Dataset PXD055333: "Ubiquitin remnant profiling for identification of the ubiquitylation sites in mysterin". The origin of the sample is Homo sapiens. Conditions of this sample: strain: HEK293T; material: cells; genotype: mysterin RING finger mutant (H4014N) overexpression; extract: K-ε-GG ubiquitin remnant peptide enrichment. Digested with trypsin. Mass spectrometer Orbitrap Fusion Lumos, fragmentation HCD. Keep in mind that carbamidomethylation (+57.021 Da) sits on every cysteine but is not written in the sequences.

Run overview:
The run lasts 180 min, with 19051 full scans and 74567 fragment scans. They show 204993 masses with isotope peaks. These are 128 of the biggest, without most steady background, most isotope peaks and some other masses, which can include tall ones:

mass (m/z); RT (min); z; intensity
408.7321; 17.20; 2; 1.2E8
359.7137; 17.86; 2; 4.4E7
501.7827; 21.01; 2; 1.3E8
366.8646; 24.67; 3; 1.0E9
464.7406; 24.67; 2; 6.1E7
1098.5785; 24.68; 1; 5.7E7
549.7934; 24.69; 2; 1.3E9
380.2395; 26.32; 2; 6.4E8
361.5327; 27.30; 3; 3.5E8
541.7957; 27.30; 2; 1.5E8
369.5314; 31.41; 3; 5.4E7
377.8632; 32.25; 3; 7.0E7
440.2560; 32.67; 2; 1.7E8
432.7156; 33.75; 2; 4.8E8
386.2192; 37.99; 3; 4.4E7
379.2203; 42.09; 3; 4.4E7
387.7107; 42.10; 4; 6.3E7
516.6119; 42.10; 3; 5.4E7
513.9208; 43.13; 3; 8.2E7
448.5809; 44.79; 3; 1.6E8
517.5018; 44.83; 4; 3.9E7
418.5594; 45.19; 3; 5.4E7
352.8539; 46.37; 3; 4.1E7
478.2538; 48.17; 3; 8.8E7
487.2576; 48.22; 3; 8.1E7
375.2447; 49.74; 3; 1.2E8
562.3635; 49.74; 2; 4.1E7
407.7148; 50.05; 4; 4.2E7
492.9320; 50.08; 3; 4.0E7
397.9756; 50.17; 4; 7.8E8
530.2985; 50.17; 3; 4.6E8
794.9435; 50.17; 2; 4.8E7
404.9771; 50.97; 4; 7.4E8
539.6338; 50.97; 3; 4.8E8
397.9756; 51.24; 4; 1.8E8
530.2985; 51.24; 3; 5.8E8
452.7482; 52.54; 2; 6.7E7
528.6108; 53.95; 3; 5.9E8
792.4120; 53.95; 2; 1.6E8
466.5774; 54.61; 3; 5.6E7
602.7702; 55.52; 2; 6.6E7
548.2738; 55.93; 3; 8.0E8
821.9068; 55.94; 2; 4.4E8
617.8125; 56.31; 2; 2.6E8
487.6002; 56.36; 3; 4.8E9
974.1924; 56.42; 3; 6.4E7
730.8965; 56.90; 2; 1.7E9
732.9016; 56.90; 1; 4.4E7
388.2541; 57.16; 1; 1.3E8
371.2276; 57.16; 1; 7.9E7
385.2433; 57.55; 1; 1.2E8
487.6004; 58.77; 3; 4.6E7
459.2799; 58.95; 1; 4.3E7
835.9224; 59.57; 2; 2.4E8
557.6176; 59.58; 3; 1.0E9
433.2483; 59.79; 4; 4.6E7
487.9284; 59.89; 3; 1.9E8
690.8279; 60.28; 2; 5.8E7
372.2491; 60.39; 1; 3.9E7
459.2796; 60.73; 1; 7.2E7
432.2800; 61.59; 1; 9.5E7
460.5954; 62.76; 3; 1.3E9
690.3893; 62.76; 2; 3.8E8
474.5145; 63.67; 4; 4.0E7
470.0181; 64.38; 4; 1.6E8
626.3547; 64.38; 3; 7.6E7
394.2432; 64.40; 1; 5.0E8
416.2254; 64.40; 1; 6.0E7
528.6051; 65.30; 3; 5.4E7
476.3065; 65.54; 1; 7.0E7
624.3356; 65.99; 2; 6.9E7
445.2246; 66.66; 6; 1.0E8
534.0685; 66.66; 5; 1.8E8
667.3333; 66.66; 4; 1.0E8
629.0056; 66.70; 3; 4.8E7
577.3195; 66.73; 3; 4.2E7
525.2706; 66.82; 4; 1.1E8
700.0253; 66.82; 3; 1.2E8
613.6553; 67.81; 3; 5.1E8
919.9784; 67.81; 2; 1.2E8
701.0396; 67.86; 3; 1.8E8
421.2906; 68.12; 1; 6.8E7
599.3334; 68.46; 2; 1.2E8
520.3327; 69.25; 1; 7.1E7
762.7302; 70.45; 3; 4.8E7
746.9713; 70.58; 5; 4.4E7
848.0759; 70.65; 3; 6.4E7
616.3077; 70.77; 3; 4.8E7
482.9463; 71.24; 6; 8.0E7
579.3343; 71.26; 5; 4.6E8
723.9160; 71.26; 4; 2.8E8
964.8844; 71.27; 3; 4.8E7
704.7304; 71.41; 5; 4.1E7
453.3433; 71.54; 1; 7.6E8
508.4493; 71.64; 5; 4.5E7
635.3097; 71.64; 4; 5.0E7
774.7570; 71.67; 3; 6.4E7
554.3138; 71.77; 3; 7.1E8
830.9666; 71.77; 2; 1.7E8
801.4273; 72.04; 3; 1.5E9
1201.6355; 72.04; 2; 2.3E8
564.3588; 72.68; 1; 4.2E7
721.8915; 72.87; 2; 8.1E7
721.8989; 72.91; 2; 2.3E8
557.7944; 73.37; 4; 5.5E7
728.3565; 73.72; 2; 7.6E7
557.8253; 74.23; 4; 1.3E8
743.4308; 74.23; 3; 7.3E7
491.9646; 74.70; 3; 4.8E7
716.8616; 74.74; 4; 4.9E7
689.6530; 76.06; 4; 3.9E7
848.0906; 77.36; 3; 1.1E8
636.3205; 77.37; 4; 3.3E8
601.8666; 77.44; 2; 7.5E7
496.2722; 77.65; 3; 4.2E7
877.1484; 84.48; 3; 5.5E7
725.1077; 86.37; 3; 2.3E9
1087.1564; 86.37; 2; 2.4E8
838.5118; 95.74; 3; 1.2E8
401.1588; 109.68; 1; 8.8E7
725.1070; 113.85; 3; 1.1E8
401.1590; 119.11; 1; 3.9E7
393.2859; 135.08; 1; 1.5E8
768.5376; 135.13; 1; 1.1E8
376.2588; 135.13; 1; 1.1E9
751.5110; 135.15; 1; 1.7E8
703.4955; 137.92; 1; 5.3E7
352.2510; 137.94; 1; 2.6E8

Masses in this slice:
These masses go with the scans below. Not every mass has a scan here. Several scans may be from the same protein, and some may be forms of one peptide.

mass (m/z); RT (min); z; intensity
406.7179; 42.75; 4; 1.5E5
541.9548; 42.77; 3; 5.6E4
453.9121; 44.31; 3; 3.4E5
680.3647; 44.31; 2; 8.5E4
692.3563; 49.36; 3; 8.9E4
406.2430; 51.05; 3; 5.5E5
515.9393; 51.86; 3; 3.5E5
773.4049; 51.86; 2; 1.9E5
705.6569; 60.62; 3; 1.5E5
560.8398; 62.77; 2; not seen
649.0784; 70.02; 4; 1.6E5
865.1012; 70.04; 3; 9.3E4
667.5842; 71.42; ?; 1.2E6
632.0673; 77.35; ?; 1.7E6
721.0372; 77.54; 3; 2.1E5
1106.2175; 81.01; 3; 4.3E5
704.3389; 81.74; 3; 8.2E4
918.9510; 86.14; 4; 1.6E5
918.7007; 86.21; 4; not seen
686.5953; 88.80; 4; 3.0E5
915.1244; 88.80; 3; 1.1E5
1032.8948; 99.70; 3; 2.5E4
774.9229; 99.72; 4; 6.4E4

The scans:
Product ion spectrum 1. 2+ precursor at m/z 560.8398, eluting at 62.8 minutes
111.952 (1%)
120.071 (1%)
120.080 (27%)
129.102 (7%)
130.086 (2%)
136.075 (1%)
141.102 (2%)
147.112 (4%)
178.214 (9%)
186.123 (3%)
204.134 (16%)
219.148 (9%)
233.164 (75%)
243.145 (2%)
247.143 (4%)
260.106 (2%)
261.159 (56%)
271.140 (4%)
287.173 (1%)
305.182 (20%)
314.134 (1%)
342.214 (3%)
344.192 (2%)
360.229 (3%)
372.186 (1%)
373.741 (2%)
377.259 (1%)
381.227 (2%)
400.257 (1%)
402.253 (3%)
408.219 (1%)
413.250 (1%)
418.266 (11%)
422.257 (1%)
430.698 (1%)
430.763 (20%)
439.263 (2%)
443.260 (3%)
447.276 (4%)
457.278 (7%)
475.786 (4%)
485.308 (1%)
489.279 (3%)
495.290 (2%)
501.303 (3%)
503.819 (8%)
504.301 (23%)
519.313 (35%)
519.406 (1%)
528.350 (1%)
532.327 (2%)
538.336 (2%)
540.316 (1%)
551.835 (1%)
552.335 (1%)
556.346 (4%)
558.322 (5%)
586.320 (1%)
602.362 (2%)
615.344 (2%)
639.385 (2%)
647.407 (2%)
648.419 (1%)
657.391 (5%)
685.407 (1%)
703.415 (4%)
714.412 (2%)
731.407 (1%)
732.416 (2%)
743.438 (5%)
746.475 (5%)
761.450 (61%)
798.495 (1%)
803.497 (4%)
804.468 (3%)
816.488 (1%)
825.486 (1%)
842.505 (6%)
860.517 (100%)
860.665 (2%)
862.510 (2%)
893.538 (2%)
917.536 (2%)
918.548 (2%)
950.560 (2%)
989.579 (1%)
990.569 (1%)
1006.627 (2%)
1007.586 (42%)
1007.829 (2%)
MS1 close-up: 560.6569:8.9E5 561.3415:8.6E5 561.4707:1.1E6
Potential peptides:
1. LFVK(+114.04)LATSK | 75%
2. LFVK(+114.04)LTASK | 25%
Source protein: Proline-serine-threonine phosphatase-interacting protein 2 (PSTPIP2, Q9H939), if the peptide is right
Fragment annotation (top candidate):
120.08: imm. F
129.10: y1-H2O
130.09: y1-NH3
147.11: y1
219.15: int FV-CO
233.16: a2
243.15: b2-H2O
247.14: int FV
261.16: b2
342.21: b3-H2O
360.23: b3
381.23: y6++
430.76: y7++
489.28: int FVK(+114.04)
495.29: y8-H2O++
501.30: y5-H2O
504.30: y8++
519.31: y5
551.84: parent-H2O++
552.34: parent-H2O++ isotope
602.36: b4
743.44: y6-H2O
761.45: y6
842.51: y7-H2O
860.52: y7
989.58: y8-H2O
990.57: y8-NH3
1007.59: y8

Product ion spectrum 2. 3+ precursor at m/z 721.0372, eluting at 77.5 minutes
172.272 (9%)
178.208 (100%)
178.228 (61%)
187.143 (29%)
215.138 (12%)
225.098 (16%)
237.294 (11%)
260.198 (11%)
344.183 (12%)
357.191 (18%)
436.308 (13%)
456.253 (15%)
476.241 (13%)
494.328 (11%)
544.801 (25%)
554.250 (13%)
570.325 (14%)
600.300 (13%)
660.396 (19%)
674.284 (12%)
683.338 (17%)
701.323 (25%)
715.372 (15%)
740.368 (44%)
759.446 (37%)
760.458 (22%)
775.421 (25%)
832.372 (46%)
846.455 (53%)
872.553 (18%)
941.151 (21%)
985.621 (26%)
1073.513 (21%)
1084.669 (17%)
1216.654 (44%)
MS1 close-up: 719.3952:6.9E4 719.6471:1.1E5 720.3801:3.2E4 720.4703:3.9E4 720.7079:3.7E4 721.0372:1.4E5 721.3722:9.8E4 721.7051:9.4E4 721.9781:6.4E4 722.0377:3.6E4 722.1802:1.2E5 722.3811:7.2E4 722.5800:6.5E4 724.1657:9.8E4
Potential peptides:
1. HSTLDFMLGAK(+114.04)ADGETILK | 99%
Source protein: Spermine synthase (SMS, P52788)
Fragment annotation:
187.14: y3++
225.10: b2
260.20: y2
344.18: int ETI
544.80: y9++
554.25: b5
660.40: y6
701.32: b6
715.37: parent-NH3+++
775.42: y7
832.37: b7
846.46: y8
1073.51: b10
1216.65: y11

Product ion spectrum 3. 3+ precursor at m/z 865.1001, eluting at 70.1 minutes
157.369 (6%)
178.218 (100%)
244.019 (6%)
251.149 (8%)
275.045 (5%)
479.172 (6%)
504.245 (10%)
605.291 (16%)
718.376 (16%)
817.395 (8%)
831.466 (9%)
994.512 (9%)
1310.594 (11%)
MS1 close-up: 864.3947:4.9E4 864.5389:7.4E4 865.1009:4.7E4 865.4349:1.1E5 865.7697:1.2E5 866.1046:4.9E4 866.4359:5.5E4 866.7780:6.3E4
Potential peptides:
1. HIVK(+114.04)TVDFTQDSNYLLTGGQDK | 90%
Source protein: Serine-threonine kinase receptor-associated protein (STRAP, Q9Y3F4)
Fragment annotation:
251.15: b2
504.25: y5
605.29: y6
718.38: y7
831.47: y8
994.51: y9

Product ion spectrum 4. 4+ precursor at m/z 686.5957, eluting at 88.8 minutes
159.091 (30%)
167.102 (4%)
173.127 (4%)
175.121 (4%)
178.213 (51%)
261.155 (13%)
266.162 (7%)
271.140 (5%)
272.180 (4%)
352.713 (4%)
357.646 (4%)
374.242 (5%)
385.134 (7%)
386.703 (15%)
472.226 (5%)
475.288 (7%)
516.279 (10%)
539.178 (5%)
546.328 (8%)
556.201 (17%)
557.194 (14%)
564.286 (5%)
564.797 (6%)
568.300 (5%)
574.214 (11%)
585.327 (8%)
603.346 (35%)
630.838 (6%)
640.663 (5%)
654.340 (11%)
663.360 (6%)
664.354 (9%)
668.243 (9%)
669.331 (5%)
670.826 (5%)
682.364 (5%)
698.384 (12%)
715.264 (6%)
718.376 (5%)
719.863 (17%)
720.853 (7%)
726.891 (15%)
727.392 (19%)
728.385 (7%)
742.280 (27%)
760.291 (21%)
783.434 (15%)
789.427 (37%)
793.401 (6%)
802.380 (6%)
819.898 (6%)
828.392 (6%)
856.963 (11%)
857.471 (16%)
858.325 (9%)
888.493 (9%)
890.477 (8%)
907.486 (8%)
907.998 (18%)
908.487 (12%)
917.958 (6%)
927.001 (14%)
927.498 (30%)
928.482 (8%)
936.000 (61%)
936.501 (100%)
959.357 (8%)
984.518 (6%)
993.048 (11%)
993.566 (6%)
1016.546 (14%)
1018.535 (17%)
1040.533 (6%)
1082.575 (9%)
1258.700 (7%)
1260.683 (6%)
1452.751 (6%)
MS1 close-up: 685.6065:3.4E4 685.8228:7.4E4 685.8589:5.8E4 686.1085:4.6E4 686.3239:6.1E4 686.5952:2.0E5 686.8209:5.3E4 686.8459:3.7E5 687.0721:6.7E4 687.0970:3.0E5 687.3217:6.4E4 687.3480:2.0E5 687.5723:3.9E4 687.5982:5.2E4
Potential peptides:
1. QGDTGDWIGTFLGHK(+114.04)GAVWGATLNK | 99%
Source protein: Serine-threonine kinase receptor-associated protein (STRAP, Q9Y3F4)
Fragment annotation:
159.09: imm. W
261.16: y2
374.24: y3
385.13: b4-NH3
386.70: y7-NH3++
475.29: y4
546.33: y5
556.20: b6-H2O
557.19: b6-NH3
574.21: b6
585.33: y6-H2O
603.35: y6
698.38: y12++
718.38: y13-NH3++
726.89: y13++
727.39: y13++ isotope
742.28: b7-H2O
760.29: b7
783.43: y14++
789.43: y7
828.39: b23+++
856.96: y15++
857.47: y15++ isotope
888.49: y8
907.49: y16++
927.00: y17-H2O++
927.50: y17-NH3++
936.00: y17++
936.50: y17++ isotope
1016.55: y10
1258.70: y11
1452.75: y13

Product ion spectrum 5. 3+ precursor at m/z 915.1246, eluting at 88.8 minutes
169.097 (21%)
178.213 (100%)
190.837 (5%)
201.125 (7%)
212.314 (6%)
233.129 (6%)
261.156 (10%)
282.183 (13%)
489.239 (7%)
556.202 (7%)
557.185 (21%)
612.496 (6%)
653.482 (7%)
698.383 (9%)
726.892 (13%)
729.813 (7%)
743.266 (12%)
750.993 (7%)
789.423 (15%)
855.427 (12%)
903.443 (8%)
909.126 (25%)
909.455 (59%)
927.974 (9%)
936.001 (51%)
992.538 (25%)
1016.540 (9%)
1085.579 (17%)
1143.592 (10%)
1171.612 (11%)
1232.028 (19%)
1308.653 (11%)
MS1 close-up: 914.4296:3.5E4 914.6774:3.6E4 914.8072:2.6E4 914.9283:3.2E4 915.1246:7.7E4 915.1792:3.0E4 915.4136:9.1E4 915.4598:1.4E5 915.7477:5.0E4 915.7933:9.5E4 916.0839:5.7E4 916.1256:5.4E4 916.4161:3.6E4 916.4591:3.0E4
Same neutral mass as scan 4, at another charge and at about the same time. The peaks in common include scan 4's y2, y7, y10, y12++, y13++ and y17++.
Potential peptides:
1. QGDTGDWIGTFLGHK(+114.04)GAVWGATLNK | 90%
Source protein: Serine-threonine kinase receptor-associated protein (STRAP, Q9Y3F4)
Fragment annotation:
261.16: y2
556.20: b6-H2O
557.19: b6-NH3
698.38: y12++
726.89: y13++
743.27: b7-NH3
789.42: y7
909.13: parent-H2O+++
909.46: parent-NH3+++
936.00: y17++
992.54: y18++
1016.54: y10
1085.58: y19++
1171.61: y21++

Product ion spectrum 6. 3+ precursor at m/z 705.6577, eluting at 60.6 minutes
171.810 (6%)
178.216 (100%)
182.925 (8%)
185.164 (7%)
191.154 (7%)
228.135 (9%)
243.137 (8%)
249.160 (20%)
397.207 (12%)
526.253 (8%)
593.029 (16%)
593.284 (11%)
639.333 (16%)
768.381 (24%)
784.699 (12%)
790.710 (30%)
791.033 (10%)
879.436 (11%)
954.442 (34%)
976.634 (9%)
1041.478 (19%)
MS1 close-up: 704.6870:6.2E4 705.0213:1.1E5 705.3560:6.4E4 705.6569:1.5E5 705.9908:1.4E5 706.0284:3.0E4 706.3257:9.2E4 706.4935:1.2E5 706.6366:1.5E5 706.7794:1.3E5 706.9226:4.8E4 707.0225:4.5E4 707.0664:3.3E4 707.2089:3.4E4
Potential peptides:
1. LYK(+114.04)YDYNSGEELESYK | 90%
Source protein: Serine-threonine kinase receptor-associated protein (STRAP, Q9Y3F4)
Fragment annotation:
249.16: a2
397.21: y3
526.25: y4
639.33: y5
768.38: y6
954.44: y8
1041.48: y9

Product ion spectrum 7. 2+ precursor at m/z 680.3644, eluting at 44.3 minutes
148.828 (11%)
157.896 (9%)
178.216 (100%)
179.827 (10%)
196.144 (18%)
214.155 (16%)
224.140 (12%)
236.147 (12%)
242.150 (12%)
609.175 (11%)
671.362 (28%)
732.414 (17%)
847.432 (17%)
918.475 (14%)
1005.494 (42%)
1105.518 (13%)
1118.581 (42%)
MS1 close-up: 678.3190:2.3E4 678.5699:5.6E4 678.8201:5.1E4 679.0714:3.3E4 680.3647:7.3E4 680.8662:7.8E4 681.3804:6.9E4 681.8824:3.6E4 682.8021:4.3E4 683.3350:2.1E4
Potential peptides:
1. QILSADDK(+114.04)TVR | 99%
Source protein: Serine-threonine kinase receptor-associated protein (STRAP, Q9Y3F4)
Fragment annotation:
214.16: a2
224.14: b2-H2O
242.15: b2
671.36: parent-H2O++
732.41: y5
847.43: y6
918.48: y7
1005.49: y8
1118.58: y9

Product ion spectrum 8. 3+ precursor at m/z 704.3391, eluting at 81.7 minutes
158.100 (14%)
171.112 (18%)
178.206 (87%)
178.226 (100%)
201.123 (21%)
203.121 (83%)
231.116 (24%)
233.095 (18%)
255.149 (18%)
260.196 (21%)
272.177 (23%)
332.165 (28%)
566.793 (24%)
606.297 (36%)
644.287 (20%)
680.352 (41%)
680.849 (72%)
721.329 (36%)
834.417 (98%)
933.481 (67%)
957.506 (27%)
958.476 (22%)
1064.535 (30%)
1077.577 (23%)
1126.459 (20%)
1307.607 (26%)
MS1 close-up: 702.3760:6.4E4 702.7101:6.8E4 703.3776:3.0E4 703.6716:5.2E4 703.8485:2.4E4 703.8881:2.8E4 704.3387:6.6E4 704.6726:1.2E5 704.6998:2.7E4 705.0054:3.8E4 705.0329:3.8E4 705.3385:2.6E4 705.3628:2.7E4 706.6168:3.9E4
Potential peptides:
1. MVTMVEIDQMVIDGCK(+114.04)K | 95%
Source protein: Spermine synthase (SMS, P52788)
Fragment annotation:
201.12: int VT
203.12: a2
231.12: b2
233.10: int TM
332.17: b3
606.30: y4
721.33: y5
834.42: y6
933.48: y7
1064.54: y8
1307.61: y10

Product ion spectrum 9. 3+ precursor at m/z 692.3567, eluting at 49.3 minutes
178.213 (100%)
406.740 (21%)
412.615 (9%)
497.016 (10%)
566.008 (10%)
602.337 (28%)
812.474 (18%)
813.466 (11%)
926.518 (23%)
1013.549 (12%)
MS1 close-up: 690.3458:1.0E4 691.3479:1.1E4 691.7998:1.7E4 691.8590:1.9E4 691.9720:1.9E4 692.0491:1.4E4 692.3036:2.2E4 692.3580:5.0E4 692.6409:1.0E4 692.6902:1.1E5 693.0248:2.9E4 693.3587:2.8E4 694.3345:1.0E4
Potential peptides:
1. LNEAKEEFTSGGPLGQK(+114.04)R | 60%
2. another sequence or form | 40%
Source protein: Platelet-activating factor acetylhydrolase IB subunit beta (PAFAH1B1, P43034), if the peptide is right
Fragment annotation:
406.74: y6++
602.34: y4
812.47: y6
926.52: y8
1013.55: y9

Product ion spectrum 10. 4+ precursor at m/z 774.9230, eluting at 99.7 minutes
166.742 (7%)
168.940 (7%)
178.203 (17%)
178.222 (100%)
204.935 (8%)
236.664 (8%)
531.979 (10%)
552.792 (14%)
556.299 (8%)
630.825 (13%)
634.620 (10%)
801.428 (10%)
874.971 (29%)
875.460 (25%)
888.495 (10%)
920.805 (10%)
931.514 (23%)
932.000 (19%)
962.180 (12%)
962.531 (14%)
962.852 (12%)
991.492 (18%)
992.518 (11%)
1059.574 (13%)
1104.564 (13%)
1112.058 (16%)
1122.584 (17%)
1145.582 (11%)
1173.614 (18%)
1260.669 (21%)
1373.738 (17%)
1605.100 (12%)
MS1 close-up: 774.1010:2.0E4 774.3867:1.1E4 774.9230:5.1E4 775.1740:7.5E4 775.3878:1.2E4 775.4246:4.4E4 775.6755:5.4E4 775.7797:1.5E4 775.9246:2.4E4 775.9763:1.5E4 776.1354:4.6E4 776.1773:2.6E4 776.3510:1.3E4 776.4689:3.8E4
Potential peptides:
1. GGVSVAGHSLGSLILFDILSNQK(+114.04)DLNLSK | 90%
Source protein: SEC23-interacting protein (SEC23IP, Q9Y6Y8)
Fragment annotation:
552.79: b13-H2O++
630.83: y10++
801.43: y13++
874.97: y14++
931.51: y7
962.53: b20++
991.49: b12-H2O
1059.57: y8
1104.56: b13-H2O
1122.58: b13
1173.61: y9
1260.67: y10
1373.74: y11

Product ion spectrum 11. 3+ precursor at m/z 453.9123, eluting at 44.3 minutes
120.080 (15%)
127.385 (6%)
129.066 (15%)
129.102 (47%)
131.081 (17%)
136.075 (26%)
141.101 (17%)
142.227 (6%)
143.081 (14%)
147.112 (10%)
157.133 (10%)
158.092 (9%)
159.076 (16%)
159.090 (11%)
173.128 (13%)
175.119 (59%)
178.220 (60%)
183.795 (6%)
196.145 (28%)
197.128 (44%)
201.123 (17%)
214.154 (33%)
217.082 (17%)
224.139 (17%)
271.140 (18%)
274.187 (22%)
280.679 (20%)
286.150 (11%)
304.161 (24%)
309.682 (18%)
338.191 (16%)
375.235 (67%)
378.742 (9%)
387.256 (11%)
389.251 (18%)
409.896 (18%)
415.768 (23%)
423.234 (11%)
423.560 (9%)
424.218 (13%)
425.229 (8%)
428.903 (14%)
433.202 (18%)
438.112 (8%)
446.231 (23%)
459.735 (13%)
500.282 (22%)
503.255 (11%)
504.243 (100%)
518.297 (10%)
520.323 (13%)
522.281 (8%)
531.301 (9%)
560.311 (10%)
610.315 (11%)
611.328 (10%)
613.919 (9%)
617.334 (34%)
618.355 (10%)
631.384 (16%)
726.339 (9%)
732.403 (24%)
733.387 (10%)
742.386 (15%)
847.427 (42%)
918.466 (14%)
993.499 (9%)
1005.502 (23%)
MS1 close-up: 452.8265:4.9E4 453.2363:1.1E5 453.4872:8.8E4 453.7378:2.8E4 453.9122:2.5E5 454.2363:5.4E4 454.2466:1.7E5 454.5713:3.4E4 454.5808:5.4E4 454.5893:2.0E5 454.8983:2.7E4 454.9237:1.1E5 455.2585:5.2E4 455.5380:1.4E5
Same neutral mass as scan 7, at another charge and at about the same time. The peaks in common include that scan's y5, y6, y7 and y8.
Potential peptides:
1. QILSADDK(+114.04)TVR | 99%
Source protein: Serine-threonine kinase receptor-associated protein (STRAP, Q9Y3F4)
Fragment annotation:
158.09: y1-NH3
175.12: y1
214.15: a2
224.14: b2-H2O
274.19: y2
375.24: y3
424.22: y6++
459.74: y7++
503.26: y8++
610.32: b6-H2O
726.34: b7-NH3
732.40: y5
847.43: y6
918.47: y7
1005.50: y8

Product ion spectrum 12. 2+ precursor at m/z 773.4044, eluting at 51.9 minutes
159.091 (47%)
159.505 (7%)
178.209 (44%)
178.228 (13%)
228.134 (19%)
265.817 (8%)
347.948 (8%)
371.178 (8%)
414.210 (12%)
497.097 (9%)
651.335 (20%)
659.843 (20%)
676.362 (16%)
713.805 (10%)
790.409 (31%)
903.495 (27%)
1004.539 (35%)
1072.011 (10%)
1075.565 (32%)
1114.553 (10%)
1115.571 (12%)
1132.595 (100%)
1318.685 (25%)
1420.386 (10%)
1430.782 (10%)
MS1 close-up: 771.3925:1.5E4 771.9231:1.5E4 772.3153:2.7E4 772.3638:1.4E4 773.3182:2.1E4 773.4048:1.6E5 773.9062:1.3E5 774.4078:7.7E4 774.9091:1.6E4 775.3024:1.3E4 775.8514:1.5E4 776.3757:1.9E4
Potential peptides:
1. GAVWGATLNK(+114.04)DATK | 85%
2. GAVWGATLNKDATK(+114.04) | 10%
Source protein: Serine-threonine kinase receptor-associated protein (STRAP, Q9Y3F4)
Fragment annotation (top candidate):
159.09: imm. W
228.13: b3
414.21: b4
651.34: y11-NH3++
659.84: y11++
676.36: y5
790.41: y6
903.50: y7
1004.54: y8
1075.57: y9
1115.57: y10-NH3
1132.60: y10
1318.69: y11

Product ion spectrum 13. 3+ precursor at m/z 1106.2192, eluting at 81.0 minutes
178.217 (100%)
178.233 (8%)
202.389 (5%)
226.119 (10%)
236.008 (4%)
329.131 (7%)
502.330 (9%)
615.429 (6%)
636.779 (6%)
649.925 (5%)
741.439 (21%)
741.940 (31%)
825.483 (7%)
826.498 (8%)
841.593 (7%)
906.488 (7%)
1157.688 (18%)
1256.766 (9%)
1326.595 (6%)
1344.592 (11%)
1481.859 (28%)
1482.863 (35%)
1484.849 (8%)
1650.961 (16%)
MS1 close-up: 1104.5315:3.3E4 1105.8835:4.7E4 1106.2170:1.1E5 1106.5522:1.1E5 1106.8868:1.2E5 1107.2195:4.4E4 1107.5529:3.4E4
Potential peptides: not identified

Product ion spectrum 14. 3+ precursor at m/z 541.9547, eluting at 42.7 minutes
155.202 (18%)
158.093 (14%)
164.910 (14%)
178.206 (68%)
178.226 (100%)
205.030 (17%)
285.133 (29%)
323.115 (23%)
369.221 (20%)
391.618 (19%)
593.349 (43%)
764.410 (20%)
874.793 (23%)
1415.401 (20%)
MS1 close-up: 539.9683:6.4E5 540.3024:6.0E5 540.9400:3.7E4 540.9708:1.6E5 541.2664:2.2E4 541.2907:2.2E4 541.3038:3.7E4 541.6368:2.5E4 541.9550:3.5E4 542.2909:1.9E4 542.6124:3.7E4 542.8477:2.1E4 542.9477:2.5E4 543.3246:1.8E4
Potential peptides:
1. HFYVAK(+114.04)GNPIHAR | 90%
Source protein: 3'-5' exoribonuclease HELZ2 (HELZ2, Q9BYK8)
Fragment annotation:
158.09: y1-NH3
285.13: b2
593.35: y5
764.41: y7

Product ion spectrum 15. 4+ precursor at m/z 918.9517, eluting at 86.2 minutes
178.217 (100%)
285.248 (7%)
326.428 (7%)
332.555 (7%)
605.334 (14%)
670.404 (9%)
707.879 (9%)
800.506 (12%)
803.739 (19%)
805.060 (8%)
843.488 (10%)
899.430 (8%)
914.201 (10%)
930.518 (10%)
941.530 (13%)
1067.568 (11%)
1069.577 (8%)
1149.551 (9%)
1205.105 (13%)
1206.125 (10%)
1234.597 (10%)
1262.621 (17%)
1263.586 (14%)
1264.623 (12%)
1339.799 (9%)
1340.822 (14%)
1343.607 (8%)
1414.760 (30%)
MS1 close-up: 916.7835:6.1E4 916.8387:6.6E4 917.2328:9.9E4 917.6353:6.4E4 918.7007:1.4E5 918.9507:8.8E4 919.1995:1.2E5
Potential peptides:
1. GVDRIDENYSLPTCK(+114.04)GFFNIYHPLDPVAYR isolated at M+2 | 60%
2. another sequence or form | 40%
Source protein: SEC23-interacting protein (SEC23IP, Q9Y6Y8), if the peptide is right
Fragment annotation:
605.33: y5
803.74: y19+++
899.43: b8
914.20: parent-NH3++++
930.52: y8
1067.57: y9
1205.11: y19++
1262.62: b11

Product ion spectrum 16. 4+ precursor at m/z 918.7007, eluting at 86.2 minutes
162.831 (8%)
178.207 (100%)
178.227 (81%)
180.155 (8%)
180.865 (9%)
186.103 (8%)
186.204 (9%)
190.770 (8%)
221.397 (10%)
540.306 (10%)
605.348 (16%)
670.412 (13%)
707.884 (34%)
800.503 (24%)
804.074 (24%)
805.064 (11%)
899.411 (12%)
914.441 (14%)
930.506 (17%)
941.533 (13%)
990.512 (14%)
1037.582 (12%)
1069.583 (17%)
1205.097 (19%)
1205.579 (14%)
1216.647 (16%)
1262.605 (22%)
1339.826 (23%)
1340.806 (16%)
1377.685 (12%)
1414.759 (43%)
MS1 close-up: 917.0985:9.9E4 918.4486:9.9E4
Potential peptides:
1. GVDRIDENYSLPTCK(+114.04)GFFNIYHPLDPVAYR isolated at M+1 | 60%
2. another sequence or form | 40%
Source protein: SEC23-interacting protein (SEC23IP, Q9Y6Y8), if the peptide is right
Fragment annotation:
605.35: y5
899.41: b8
914.44: b22+++
930.51: y8
1205.10: y19++
1262.61: b11
1377.69: y22-H2O++

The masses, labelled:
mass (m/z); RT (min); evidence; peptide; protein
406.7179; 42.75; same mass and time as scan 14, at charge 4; HFYVAK(+114.04)GNPIHAR; HELZ2
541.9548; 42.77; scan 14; HFYVAK(+114.04)GNPIHAR; HELZ2
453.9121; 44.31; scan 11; QILSADDK(+114.04)TVR; STRAP
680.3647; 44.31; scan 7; QILSADDK(+114.04)TVR; STRAP
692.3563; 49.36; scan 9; LNEAKEEFTSGGPLGQK(+114.04)R (uncertain); PAFAH1B1, if the peptide is right
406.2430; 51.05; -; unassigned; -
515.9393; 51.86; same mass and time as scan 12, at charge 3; GAVWGATLNK(+114.04)DATK (site uncertain); STRAP
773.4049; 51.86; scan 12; GAVWGATLNK(+114.04)DATK (site uncertain); STRAP
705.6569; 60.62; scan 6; LYK(+114.04)YDYNSGEELESYK; STRAP
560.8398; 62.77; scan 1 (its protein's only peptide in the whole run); LFVK(+114.04)LATSK (uncertain); PSTPIP2, if the peptide is right (rests on one peptide)
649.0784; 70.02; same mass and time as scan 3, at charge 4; HIVK(+114.04)TVDFTQDSNYLLTGGQDK; STRAP
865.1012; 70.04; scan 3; HIVK(+114.04)TVDFTQDSNYLLTGGQDK; STRAP
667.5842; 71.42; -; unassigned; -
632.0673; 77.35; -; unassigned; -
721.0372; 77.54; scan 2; HSTLDFMLGAK(+114.04)ADGETILK; SMS
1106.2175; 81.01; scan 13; unassigned; -
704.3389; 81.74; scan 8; MVTMVEIDQMVIDGCK(+114.04)K; SMS
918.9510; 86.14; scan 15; GVDRIDENYSLPTCK(+114.04)GFFNIYHPLDPVAYR isolated at M+2 (uncertain); SEC23IP, if the peptide is right
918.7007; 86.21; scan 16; GVDRIDENYSLPTCK(+114.04)GFFNIYHPLDPVAYR isolated at M+1 (uncertain); SEC23IP, if the peptide is right
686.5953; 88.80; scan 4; QGDTGDWIGTFLGHK(+114.04)GAVWGATLNK; STRAP
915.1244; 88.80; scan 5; QGDTGDWIGTFLGHK(+114.04)GAVWGATLNK; STRAP
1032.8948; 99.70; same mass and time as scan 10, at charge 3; GGVSVAGHSLGSLILFDILSNQK(+114.04)DLNLSK; SEC23IP
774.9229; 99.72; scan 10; GGVSVAGHSLGSLILFDILSNQK(+114.04)DLNLSK; SEC23IP

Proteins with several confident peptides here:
- Scans 2 and 8: 2 peptides of Spermine synthase (SMS, P52788). These scans cover residues 6-24 and 215-231 of its 366 residues.
- Scans 3, 4, 5, 6, 7, 11 and 12: 5 peptides of Serine-threonine kinase receptor-associated protein (STRAP, Q9Y3F4). These scans cover residues 45-73, 101-122, 157-167 and 247-262 of its 350 residues.